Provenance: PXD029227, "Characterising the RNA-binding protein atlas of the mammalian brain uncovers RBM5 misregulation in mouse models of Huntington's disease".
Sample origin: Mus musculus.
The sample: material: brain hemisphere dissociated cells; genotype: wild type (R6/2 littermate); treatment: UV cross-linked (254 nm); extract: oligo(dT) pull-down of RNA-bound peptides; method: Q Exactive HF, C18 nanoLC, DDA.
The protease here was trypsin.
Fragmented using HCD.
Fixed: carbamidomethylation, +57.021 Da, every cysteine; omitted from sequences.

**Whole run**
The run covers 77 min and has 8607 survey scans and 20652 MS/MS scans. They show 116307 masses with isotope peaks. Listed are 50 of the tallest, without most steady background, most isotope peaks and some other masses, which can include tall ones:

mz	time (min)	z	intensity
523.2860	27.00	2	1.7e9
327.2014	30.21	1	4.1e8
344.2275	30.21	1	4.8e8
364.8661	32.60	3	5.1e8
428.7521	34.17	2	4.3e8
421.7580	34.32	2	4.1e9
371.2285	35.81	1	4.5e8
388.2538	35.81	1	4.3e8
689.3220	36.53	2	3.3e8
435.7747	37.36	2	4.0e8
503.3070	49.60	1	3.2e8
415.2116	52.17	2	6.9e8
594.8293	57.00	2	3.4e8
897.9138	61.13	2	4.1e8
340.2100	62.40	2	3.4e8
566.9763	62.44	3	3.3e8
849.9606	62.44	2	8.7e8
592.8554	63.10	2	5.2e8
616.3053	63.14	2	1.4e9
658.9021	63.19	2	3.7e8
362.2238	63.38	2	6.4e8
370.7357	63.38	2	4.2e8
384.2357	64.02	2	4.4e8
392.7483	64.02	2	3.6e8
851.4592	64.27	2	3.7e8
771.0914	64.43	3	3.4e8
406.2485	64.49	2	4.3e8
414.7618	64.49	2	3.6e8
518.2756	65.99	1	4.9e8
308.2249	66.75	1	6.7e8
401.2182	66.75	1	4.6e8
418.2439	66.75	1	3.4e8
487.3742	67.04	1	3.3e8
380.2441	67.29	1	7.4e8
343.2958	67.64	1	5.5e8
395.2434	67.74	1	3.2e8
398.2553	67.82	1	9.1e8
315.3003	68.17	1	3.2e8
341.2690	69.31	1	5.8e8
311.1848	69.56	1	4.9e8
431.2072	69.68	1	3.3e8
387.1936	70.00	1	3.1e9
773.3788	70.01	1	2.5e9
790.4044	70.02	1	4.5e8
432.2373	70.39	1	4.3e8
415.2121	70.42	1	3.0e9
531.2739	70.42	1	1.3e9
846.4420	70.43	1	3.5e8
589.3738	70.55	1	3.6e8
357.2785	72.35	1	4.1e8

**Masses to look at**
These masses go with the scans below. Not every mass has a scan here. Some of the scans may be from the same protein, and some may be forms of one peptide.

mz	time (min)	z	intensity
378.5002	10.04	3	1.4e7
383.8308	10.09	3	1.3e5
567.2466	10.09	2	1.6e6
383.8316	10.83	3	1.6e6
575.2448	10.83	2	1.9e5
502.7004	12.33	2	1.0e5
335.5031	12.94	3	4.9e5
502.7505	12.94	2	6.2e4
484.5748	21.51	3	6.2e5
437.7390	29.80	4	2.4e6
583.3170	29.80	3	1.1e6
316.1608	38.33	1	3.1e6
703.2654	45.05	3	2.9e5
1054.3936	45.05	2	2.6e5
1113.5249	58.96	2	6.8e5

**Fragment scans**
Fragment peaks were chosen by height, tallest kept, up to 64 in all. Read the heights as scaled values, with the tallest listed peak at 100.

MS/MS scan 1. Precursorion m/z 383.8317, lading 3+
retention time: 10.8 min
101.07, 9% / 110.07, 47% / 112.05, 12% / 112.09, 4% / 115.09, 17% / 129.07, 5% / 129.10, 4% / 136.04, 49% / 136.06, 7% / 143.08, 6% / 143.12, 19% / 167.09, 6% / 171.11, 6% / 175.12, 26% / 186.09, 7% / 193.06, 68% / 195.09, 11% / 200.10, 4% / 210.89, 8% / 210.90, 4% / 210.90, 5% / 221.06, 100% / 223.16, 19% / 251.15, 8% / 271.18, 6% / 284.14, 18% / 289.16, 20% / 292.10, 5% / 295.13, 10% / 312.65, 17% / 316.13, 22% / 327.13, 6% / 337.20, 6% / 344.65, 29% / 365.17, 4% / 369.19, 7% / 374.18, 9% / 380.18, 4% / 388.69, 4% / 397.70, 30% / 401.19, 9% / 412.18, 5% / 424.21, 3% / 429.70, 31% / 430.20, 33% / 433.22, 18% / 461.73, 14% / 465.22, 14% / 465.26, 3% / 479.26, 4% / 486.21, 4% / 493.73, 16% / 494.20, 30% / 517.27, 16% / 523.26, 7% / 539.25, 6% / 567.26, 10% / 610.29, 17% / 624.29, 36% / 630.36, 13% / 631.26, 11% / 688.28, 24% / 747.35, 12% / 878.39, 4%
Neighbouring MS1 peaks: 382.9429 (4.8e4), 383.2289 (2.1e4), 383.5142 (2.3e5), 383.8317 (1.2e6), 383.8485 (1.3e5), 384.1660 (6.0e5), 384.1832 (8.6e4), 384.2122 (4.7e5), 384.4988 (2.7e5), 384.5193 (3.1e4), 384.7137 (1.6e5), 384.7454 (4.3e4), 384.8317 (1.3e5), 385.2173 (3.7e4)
Ions assigned:
  175.12 y1+ +R
  494.20 y4+ +GM[Oxidation]D
  631.26 y5+ +H
  316.13 y5++
  688.28 y6+ +G
  344.65 y6++
  401.19 y7++ +L
  429.70 y8++ +G
  465.22 y9++ +A
  493.73 y10++ +G
  221.06 b2+ +M[Dioxidation]G
  292.10 b3+ +A
  430.20 y4-CH4SO+
  567.26 y5-CH4SO+
  284.14 y5-CH4SO++
  624.29 y6-CH4SO+
  312.65 y6-CH4SO++
  369.19 y7-CH4SO++
  397.70 y8-CH4SO++
  433.22 y9-CH4SO++
  461.73 y10-CH4SO++
  136.04 a1+
  193.06 a2+
  101.07 internal GA-CO
  129.07 internal GA
  143.12 internal GL-CO
  167.09 internal GH-CO
  171.11 internal GL
  186.09 internal GAG
  195.09 internal GH
  110.07 imm(H)
  112.09 imm(R-NH3)
Candidate: M[Dioxidation]GAGLGHGM[Oxidation]DR (probable, 90%)
Source protein: Heterogeneous nuclear ribonucleoprotein M (Hnrnpm, Q9D0E1)

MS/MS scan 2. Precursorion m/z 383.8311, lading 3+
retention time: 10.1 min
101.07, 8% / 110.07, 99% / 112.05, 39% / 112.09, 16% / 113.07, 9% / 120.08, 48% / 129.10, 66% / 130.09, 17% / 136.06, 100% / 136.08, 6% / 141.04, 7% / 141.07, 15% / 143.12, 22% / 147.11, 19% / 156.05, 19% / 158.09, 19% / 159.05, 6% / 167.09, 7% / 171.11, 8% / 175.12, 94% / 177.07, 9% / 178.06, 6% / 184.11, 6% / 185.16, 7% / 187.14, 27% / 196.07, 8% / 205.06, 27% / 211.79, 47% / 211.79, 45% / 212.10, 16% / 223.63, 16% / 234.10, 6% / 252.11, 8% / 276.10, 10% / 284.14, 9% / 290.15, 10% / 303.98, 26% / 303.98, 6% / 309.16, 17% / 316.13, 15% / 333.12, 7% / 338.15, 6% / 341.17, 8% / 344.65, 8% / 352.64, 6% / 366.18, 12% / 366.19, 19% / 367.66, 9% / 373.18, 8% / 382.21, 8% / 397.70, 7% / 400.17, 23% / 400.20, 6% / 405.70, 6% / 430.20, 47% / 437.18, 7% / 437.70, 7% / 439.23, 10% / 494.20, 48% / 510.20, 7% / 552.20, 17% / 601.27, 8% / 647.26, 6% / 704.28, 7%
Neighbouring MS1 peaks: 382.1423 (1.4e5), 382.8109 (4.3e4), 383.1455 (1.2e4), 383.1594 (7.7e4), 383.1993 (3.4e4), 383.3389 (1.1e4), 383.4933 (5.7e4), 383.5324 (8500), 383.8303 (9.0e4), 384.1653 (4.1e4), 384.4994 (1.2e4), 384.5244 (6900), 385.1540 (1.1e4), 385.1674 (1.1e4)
Ions assigned:
  175.12 y1+ +R
  290.15 y2+ +D
  510.20 y4+ +GM[Dioxidation]
  647.26 y5+ +H
  704.28 y6+ +G
  352.64 y6++
  437.70 y8++ +GL
  205.06 b2+ +M[Oxidation]G
  276.10 b3+ +A
  333.12 b4+ +G
  158.09 y1-NH3+
  141.07 b2-CH4SO+
  212.10 b3-CH4SO+
  382.21 b5-CH4SO+
  439.23 b6-CH4SO+
  177.07 a2+
  252.11 internal GHG
  110.07 imm(H)
  112.09 imm(R-NH3)
Candidate: M[Oxidation]GAGLGHGM[Dioxidation]DR (probable, 90%)
Source protein: Heterogeneous nuclear ribonucleoprotein M (Hnrnpm, Q9D0E1)

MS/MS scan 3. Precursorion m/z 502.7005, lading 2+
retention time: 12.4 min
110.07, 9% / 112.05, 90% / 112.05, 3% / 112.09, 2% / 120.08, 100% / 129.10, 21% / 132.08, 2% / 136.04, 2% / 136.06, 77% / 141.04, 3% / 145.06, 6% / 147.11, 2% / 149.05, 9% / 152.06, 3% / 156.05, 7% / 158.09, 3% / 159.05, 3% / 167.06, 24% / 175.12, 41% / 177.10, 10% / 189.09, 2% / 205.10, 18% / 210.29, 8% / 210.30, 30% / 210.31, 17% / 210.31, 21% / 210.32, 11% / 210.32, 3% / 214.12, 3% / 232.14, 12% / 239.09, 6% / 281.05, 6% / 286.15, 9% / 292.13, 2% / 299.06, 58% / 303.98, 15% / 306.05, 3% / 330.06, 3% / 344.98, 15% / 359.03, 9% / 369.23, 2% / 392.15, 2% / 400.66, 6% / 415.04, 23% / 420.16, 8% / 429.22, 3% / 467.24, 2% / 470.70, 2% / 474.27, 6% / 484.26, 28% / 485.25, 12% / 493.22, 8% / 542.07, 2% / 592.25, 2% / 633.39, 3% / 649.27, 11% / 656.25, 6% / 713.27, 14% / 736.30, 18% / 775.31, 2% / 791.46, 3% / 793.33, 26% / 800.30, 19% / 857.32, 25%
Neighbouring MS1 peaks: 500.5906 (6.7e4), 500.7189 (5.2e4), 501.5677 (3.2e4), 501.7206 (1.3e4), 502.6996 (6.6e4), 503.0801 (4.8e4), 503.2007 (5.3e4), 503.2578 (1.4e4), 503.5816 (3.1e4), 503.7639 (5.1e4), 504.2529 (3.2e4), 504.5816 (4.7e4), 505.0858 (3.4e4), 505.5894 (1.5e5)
Ions assigned:
  175.12 y1+ +R
  232.14 y2+ +G
  493.22 y4+ +NM[Oxidation]
  656.25 y5+ +M[Dioxidation]
  713.27 y6+ +G
  800.30 y7+ +S
  400.66 y7++
  857.32 y8+ +G
  205.10 b2+ +FG
  292.13 b3+ +S
  158.09 y1-NH3+
  429.22 y4-CH4SO+
  592.25 y5-CH4SO+
  649.27 y6-CH4SO+
  736.30 y7-CH4SO+
  793.33 y8-CH4SO+
  420.16 y8-H2O++
  177.10 a2+
  470.70 prec-CH4SO++
  112.09 imm(R-NH3)
  120.08 imm(F)
Candidate: FGSGM[Dioxidation]NM[Oxidation]GR (probable, 90%)
Source protein: Heterogeneous nuclear ribonucleoprotein M (Hnrnpm, Q9D0E1)

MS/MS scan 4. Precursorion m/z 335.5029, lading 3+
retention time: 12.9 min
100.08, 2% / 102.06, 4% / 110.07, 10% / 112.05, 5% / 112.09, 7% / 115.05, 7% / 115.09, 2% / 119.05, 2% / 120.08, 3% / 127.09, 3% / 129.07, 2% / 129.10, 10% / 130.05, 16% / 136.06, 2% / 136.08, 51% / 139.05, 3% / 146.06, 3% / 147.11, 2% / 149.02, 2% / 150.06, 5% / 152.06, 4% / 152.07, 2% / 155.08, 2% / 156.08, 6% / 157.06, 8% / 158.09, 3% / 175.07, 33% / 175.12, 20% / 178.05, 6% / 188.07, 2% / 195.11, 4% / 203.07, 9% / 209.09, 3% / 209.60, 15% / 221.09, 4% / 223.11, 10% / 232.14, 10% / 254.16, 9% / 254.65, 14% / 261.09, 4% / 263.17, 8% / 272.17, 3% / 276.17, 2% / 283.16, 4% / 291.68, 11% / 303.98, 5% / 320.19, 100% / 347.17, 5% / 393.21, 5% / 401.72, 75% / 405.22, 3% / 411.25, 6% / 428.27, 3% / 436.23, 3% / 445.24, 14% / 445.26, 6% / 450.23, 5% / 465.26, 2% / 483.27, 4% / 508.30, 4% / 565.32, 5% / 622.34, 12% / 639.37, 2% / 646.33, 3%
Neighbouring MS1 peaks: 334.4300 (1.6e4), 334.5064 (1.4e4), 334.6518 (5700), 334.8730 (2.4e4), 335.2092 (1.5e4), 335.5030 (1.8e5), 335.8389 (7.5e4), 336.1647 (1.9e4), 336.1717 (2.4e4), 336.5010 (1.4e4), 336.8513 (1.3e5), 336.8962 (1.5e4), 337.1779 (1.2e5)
Ions assigned:
  175.12 y1+ +R
  428.27 y3+ +PR
  263.17 y4++ +P
  291.68 y5++ +G
  639.37 y6+ +G
  320.19 y6++
  401.72 y7++ +Y
  445.24 y8++ +S
  203.07 b2+ +DS
  158.09 y1-NH3+
  411.25 y3-NH3+
  508.30 y4-NH3+
  254.65 y4-NH3++
  565.32 y5-NH3+
  283.16 y5-NH3++
  622.34 y6-NH3+
  393.21 y7-NH3++
  436.23 y8-H2O++
  175.07 a2+
  115.05 internal GG
  127.09 internal GP-CO
  155.08 internal GP
  195.11 internal PP
  221.09 internal YG
  254.16 internal PR
  112.09 imm(R-NH3)
  136.08 imm(Y)
Candidate: DSYGGPPRR (secure, 99%)
Source protein: RNA binding motif protein, X-linked-like-1 (Rbmxl1, Q91VM5)

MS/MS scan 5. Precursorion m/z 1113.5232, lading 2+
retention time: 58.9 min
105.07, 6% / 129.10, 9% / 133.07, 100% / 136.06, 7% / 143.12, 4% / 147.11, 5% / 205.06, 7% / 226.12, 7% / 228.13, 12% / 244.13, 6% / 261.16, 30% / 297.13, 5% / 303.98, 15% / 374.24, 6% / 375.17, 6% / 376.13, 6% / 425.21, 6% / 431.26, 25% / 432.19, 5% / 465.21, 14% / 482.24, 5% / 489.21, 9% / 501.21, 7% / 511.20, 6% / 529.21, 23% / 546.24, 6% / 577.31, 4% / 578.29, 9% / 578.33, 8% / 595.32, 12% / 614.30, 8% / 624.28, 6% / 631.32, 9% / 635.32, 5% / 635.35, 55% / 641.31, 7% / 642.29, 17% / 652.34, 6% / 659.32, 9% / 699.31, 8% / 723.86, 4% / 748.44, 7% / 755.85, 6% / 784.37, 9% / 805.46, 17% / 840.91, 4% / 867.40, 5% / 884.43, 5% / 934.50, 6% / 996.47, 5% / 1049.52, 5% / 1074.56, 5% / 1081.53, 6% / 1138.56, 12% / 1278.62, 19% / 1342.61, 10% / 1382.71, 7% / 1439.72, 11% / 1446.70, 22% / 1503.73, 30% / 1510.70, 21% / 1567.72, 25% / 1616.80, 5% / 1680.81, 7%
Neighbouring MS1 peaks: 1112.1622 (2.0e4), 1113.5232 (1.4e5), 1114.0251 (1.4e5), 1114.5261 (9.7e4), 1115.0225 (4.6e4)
Ions assigned:
  147.11 y1+ +K
  261.16 y2+ +N
  374.24 y3+ +I
  431.26 y4+ +G
  578.33 y5+ +F
  635.35 y6+ +G
  748.44 y7+ +I
  805.46 y8+ +G
  934.50 y9+ +E
  1342.61 y13+
  1510.70 y15+ +PA
  755.85 y15++
  1567.72 y16+ +G
  784.37 y16++
  1680.81 y17+ +L
  840.91 y17++
  228.13 b3+ +GIG
  375.17 b4+ +M[Oxidation]
  432.19 b5+ +G
  546.24 b6+ +N
  659.32 b7+ +L
  884.43 b10+ +GPA
  129.10 y1-H2O+
  244.13 y2-NH3+
  482.24 b6-CH4SO+
  529.21 b6-NH3+
  595.32 b7-CH4SO+
  641.31 b7-H2O+
  642.29 b7-NH3+
  652.34 b8-CH4SO+
  699.31 b8-NH3+
  867.40 b10-NH3+
  143.12 a2+
  631.32 a7+
  1081.53 prec-CH4SO++
  205.06 internal GM[Oxidation]
  226.12 internal GPA
  376.13 internal GM[Oxidation]GN
Candidate: GIGM[Oxidation]GNLGPAGM[Dioxidation]GMEGIGFGINK (uncertain, 50%) / GIGM[Oxidation]GNLGPAGMGM[Dioxidation]EGIGFGINK (uncertain, 40%)
The fragments leave the site open.
Source protein: Heterogeneous nuclear ribonucleoprotein M (Hnrnpm, Q9D0E1)

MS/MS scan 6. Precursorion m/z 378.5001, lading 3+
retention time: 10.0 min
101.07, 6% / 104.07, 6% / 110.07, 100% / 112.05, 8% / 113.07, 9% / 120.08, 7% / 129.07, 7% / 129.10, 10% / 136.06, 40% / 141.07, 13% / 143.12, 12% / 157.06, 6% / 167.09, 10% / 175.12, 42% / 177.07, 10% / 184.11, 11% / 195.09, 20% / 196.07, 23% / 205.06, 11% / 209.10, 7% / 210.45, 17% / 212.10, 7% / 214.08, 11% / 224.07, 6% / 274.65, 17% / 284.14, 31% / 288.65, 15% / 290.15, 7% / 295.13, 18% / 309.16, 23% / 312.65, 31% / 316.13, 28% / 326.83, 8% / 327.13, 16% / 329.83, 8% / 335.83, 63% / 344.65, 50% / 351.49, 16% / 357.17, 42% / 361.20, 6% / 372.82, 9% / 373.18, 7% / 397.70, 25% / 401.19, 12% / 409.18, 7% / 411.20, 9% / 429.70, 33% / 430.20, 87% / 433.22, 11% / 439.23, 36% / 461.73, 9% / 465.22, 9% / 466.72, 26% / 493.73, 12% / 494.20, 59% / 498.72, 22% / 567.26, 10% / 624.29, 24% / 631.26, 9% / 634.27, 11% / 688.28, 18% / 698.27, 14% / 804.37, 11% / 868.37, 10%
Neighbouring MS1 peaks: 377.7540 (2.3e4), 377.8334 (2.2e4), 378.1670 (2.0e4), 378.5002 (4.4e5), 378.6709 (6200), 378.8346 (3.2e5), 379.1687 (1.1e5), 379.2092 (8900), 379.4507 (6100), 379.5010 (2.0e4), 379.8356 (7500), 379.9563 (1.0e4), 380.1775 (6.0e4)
Against scan 2, this peptide measures about 15.99 Da lighter. The peaks in common include that scan's b2+, y1+ and y2+. Moved by the same mass, divided by the ion's charge: that scan's y4+ to 494.20, y5+ to 631.26, y6+ to 688.28, y6++ to 344.65, y8++ to 429.70.
Ions assigned:
  175.12 y1+ +R
  290.15 y2+ +D
  494.20 y4+ +GM[Oxidation]
  631.26 y5+ +H
  316.13 y5++
  688.28 y6+ +G
  344.65 y6++
  401.19 y7++ +L
  429.70 y8++ +G
  465.22 y9++ +A
  493.73 y10++ +G
  205.06 b2+ +M[Oxidation]G
  373.18 y3-CH4SO+
  430.20 y4-CH4SO+
  567.26 y5-CH4SO+
  284.14 y5-CH4SO++
  624.29 y6-CH4SO+
  312.65 y6-CH4SO++
  397.70 y8-CH4SO++
  433.22 y9-CH4SO++
  461.73 y10-CH4SO++
  141.07 b2-CH4SO+
  212.10 b3-CH4SO+
  439.23 b6-CH4SO+
  177.07 a2+
  357.17 prec-CH4SO+++
  372.82 prec-NH3+++
  110.07 imm(H)
Candidate: M[Oxidation]GAGLGHGM[Oxidation]DR (secure, 99%)
Source protein: Heterogeneous nuclear ribonucleoprotein M (Hnrnpm, Q9D0E1)

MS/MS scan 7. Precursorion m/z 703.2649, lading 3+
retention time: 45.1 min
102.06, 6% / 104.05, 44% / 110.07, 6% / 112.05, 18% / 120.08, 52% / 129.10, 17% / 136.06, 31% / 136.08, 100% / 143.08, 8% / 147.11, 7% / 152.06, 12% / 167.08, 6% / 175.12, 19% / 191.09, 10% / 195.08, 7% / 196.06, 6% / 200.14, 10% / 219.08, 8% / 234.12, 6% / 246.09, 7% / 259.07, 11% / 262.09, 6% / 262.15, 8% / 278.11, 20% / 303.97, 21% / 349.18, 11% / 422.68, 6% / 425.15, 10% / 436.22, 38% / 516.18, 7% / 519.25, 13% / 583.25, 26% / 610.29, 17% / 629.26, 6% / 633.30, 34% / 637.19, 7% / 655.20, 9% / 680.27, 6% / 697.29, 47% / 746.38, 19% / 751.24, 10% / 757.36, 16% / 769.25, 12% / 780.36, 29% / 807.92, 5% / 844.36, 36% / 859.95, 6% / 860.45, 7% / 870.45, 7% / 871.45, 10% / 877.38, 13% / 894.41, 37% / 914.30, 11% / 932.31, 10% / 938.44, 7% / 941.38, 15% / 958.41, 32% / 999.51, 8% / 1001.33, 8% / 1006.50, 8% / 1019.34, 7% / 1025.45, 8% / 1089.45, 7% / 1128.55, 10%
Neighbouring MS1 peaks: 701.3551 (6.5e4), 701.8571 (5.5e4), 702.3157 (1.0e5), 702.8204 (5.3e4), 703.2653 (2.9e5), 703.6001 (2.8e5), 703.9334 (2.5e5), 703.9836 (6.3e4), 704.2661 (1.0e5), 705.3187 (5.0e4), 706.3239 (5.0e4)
Ions assigned:
  175.12 y1+ +R
  262.15 y2+ +S
  349.18 y3+ +S
  436.22 y4+ +S
  583.25 y5+ +M[Oxidation]
  697.29 y6+ +N
  844.36 y7+ +F
  422.68 y7++
  958.41 y8+ +N
  1089.45 y9+ +M
  278.11 b3+ +GGY
  425.15 b4+ +M[Oxidation]
  655.20 b6+ +DD
  769.25 b8+ +GG
  932.31 b9+ +Y
  1019.34 b10+ +S
  519.25 y5-CH4SO+
  633.30 y6-CH4SO+
  680.27 y6-NH3+
  780.36 y7-CH4SO+
  894.41 y8-CH4SO+
  941.38 y8-NH3+
  1025.45 y9-CH4SO+
  637.19 b6-H2O+
  751.24 b8-H2O+
  914.30 b9-H2O+
  1001.33 b10-H2O+
  191.09 internal SM-CO
  219.08 internal SM
  246.09 internal MN
  262.09 internal NM[Oxidation]
  104.05 imm(M)
  120.08 imm(F)
  136.08 imm(Y)
Candidate: GGYM[Oxidation]DDGGYSMNFNM[Oxidation]SSSR (secure, 99%)
Source protein: RNA binding motif protein, X-linked-like-1 (Rbmxl1, Q91VM5)

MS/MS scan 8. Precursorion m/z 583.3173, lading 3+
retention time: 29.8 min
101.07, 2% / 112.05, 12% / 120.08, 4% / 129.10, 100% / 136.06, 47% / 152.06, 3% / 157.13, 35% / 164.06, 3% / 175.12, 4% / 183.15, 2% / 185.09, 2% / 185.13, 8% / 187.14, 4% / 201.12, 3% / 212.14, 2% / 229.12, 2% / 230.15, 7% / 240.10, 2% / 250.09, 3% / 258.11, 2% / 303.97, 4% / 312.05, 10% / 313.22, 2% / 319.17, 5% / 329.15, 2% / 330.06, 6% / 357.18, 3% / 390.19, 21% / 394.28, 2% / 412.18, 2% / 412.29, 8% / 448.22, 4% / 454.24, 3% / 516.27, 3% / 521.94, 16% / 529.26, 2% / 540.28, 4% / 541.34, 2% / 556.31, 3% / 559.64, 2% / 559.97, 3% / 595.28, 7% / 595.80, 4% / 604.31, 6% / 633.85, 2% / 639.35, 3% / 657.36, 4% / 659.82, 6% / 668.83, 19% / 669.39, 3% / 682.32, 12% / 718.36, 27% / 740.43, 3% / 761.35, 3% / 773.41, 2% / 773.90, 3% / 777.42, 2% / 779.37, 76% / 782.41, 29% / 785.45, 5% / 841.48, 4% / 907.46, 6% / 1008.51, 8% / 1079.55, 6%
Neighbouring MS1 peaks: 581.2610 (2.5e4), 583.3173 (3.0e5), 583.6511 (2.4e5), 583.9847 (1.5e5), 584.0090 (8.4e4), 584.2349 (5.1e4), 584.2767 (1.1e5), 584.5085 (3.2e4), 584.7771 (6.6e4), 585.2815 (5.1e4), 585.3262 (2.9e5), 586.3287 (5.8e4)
Ions assigned:
  175.12 y1+ +R
  319.17 y3+ +SG
  448.22 y4+ +E
  595.28 y5+ +F
  682.32 y6+ +S
  779.37 y7+ +P
  390.19 y7++
  907.46 y8+ +K
  454.24 y8++
  1008.51 y9+ +T
  1079.55 y10+ +A
  540.28 y10++
  604.31 y11++ +Q
  668.83 y12++ +E
  718.36 y13++ +V
  782.41 y14++ +K
  521.94 y14+++
  559.64 y15+++ +I
  185.13 b2+ +AI
  313.22 b3+ +K
  412.29 b4+ +V
  541.34 b5+ +E
  669.39 b6+ +Q
  740.43 b7+ +A
  841.48 b8+ +T
  595.80 y11-NH3++
  659.82 y12-H2O++
  773.41 y14-H2O++
  773.90 y14-NH3++
  394.28 b4-H2O+
  157.13 a2+
  185.09 internal PS
  201.12 internal VE-CO
  212.14 internal TK-H2O
  229.12 internal VE
  230.15 internal TK
  240.10 internal EQ-H2O
  258.11 internal EQ
  329.15 internal EQA
  357.18 internal VEQ
  101.07 imm(Q)
  120.08 imm(F)
  559.97 y15+++ M+1
Candidate: AIKVEQATKPSFESGR (secure, 99%)
Source protein: RNA binding motif protein, X-linked-like-1 (Rbmxl1, Q91VM5) (or a close relative)

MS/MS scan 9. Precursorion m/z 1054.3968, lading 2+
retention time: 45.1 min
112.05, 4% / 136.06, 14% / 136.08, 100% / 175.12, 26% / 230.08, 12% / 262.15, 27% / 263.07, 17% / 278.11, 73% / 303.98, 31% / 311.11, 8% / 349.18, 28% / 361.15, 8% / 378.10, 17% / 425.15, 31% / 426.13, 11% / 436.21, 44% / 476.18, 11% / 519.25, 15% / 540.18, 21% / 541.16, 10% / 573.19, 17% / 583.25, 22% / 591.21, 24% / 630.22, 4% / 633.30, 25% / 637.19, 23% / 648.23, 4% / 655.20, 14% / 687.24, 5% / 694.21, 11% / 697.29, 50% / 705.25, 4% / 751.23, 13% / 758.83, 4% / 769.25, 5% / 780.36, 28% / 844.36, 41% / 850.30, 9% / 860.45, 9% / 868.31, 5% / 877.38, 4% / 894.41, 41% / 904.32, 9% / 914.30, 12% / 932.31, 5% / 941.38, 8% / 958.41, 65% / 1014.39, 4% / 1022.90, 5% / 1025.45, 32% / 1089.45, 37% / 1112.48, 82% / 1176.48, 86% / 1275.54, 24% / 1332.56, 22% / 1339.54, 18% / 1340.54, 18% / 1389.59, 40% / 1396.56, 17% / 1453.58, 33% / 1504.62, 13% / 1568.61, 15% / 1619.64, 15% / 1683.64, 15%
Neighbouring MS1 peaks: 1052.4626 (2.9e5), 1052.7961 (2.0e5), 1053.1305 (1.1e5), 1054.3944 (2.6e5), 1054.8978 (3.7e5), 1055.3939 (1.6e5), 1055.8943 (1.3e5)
Same neutral mass as scan 7, in a different charge state and at about the same time. Recurring here: that scan's y2+, y3+, y4+, y5+, y6+, y7+, y8+ and y9+.
Ions assigned:
  175.12 y1+ +R
  262.15 y2+ +S
  349.18 y3+ +S
  436.21 y4+ +S
  583.25 y5+ +M[Oxidation]
  697.29 y6+ +N
  844.36 y7+ +F
  958.41 y8+ +N
  1089.45 y9+ +M
  1176.48 y10+ +S
  1339.54 y11+ +Y
  1396.56 y12+ +G
  1453.58 y13+ +G
  1568.61 y14+ +D
  1683.64 y15+ +D
  278.11 b3+ +GGY
  425.15 b4+ +M[Oxidation]
  540.18 b5+ +D
  655.20 b6+ +D
  769.25 b8+ +GG
  932.31 b9+ +Y
  519.25 y5-CH4SO+
  633.30 y6-CH4SO+
  780.36 y7-CH4SO+
  894.41 y8-CH4SO+
  941.38 y8-NH3+
  1025.45 y9-CH4SO+
  1112.48 y10-CH4SO+
  1275.54 y11-CH4SO+
  1332.56 y12-CH4SO+
  1389.59 y13-CH4SO+
  1504.62 y14-CH4SO+
  1619.64 y15-CH4SO+
  361.15 b4-CH4SO+
  476.18 b5-CH4SO+
  591.21 b6-CH4SO+
  637.19 b6-H2O+
  648.23 b7-CH4SO+
  694.21 b7-H2O+
  705.25 b8-CH4SO+
  751.23 b8-H2O+
  868.31 b9-CH4SO+
  914.30 b9-H2O+
  904.32 a9+
  263.07 internal M[Oxidation]D
  311.11 internal YM[Oxidation]
  378.10 internal M[Oxidation]DD
  426.13 internal YM[Oxidation]D
  541.16 internal YM[Oxidation]DD
  136.08 imm(Y)
  1340.54 y11+ M+1
Candidate: GGYM[Oxidation]DDGGYSMNFNM[Oxidation]SSSR (secure, 99%)
Source protein: RNA binding motif protein, X-linked-like-1 (Rbmxl1, Q91VM5)

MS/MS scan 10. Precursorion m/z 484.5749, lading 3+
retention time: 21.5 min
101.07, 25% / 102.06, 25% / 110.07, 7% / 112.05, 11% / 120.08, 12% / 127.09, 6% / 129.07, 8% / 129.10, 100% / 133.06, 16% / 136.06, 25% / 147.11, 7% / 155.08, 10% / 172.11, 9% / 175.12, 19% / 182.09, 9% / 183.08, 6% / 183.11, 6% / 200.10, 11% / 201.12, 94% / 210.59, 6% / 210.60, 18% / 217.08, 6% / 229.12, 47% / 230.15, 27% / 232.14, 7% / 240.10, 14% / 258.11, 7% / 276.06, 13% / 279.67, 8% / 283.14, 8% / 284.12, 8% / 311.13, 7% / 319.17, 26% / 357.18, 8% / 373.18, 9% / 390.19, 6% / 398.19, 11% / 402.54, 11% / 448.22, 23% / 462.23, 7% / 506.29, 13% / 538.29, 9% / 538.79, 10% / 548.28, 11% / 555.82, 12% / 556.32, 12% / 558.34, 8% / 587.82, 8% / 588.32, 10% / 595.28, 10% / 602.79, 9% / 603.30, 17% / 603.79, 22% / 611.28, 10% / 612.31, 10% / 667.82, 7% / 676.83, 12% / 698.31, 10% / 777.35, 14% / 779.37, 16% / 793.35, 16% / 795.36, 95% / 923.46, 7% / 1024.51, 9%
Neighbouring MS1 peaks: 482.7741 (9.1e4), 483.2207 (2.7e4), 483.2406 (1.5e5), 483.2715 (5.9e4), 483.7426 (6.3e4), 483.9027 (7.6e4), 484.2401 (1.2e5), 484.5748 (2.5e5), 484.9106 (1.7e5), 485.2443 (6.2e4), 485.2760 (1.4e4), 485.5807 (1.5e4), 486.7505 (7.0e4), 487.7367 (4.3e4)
Ions assigned:
  175.12 y1+ +R
  232.14 y2+ +G
  319.17 y3+ +S
  448.22 y4+ +E
  595.28 y5+ +F
  795.36 y7+ +P[Oxidation]S
  398.19 y7++
  923.46 y8+ +K
  462.23 y8++
  1024.51 y9+ +T
  548.28 y10++ +A
  612.31 y11++ +Q
  676.83 y12++ +E
  229.12 b2+ +VE
  357.18 b3+ +Q
  777.35 y7-H2O+
  603.30 y11-H2O++
  603.79 y11-NH3++
  667.82 y12-H2O++
  201.12 a2+
  172.11 internal QA-CO
  200.10 internal QA
  217.08 internal ES
  230.15 internal TK
  240.10 internal EQ-H2O
  258.11 internal EQ
  101.07 imm(Q)
  102.06 imm(E)
  120.08 imm(F)
Candidate: VEQATKP[Oxidation]SFESGR (uncertain, 40%)
Source protein: RNA binding motif protein, X-linked-like-1 (Rbmxl1, Q91VM5) (or a close relative), if the peptide is right

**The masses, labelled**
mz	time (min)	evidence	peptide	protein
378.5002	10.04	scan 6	M[Oxidation]GAGLGHGM[Oxidation]DR	Hnrnpm
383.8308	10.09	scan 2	M[Oxidation]GAGLGHGM[Dioxidation]DR	Hnrnpm
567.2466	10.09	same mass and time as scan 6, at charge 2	M[Oxidation]GAGLGHGM[Oxidation]DR	Hnrnpm
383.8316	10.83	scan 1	M[Dioxidation]GAGLGHGM[Oxidation]DR	Hnrnpm
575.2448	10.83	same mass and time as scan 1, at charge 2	M[Dioxidation]GAGLGHGM[Oxidation]DR	Hnrnpm
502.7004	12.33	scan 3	FGSGM[Dioxidation]NM[Oxidation]GR	Hnrnpm
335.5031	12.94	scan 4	DSYGGPPRR	Rbmxl1
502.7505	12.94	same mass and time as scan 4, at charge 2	DSYGGPPRR	Rbmxl1
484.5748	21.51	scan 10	VEQATKP[Oxidation]SFESGR (only a guess)	Rbmxl1 (or a close relative), if the peptide is right
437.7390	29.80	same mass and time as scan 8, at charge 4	AIKVEQATKPSFESGR	Rbmxl1 (or a close relative)
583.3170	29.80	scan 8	AIKVEQATKPSFESGR	Rbmxl1 (or a close relative)
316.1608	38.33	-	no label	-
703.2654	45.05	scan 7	GGYM[Oxidation]DDGGYSMNFNM[Oxidation]SSSR	Rbmxl1
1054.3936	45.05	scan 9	GGYM[Oxidation]DDGGYSMNFNM[Oxidation]SSSR	Rbmxl1
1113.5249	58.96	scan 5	GIGM[Oxidation]GNLGPAGM[Dioxidation]GMEGIGFGINK (site uncertain)	Hnrnpm

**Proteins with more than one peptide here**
- Scans 1, 2, 3, 5 and 6: 3 peptides of Heterogeneous nuclear ribonucleoprotein M (Hnrnpm, Q9D0E1). These scans cover residues 322-344, 362-370 and 418-428 of its 729 residues.
- Scans 4, 7, 8 and 9: 3 peptides of RNA binding motif protein, X-linked-like-1 (Rbmxl1, Q91VM5). These scans cover residues 78-93, 123-141 and 185-193 of its 388 residues. 1 of the peptides could also come from a close relative. Scan 10 may belong here too.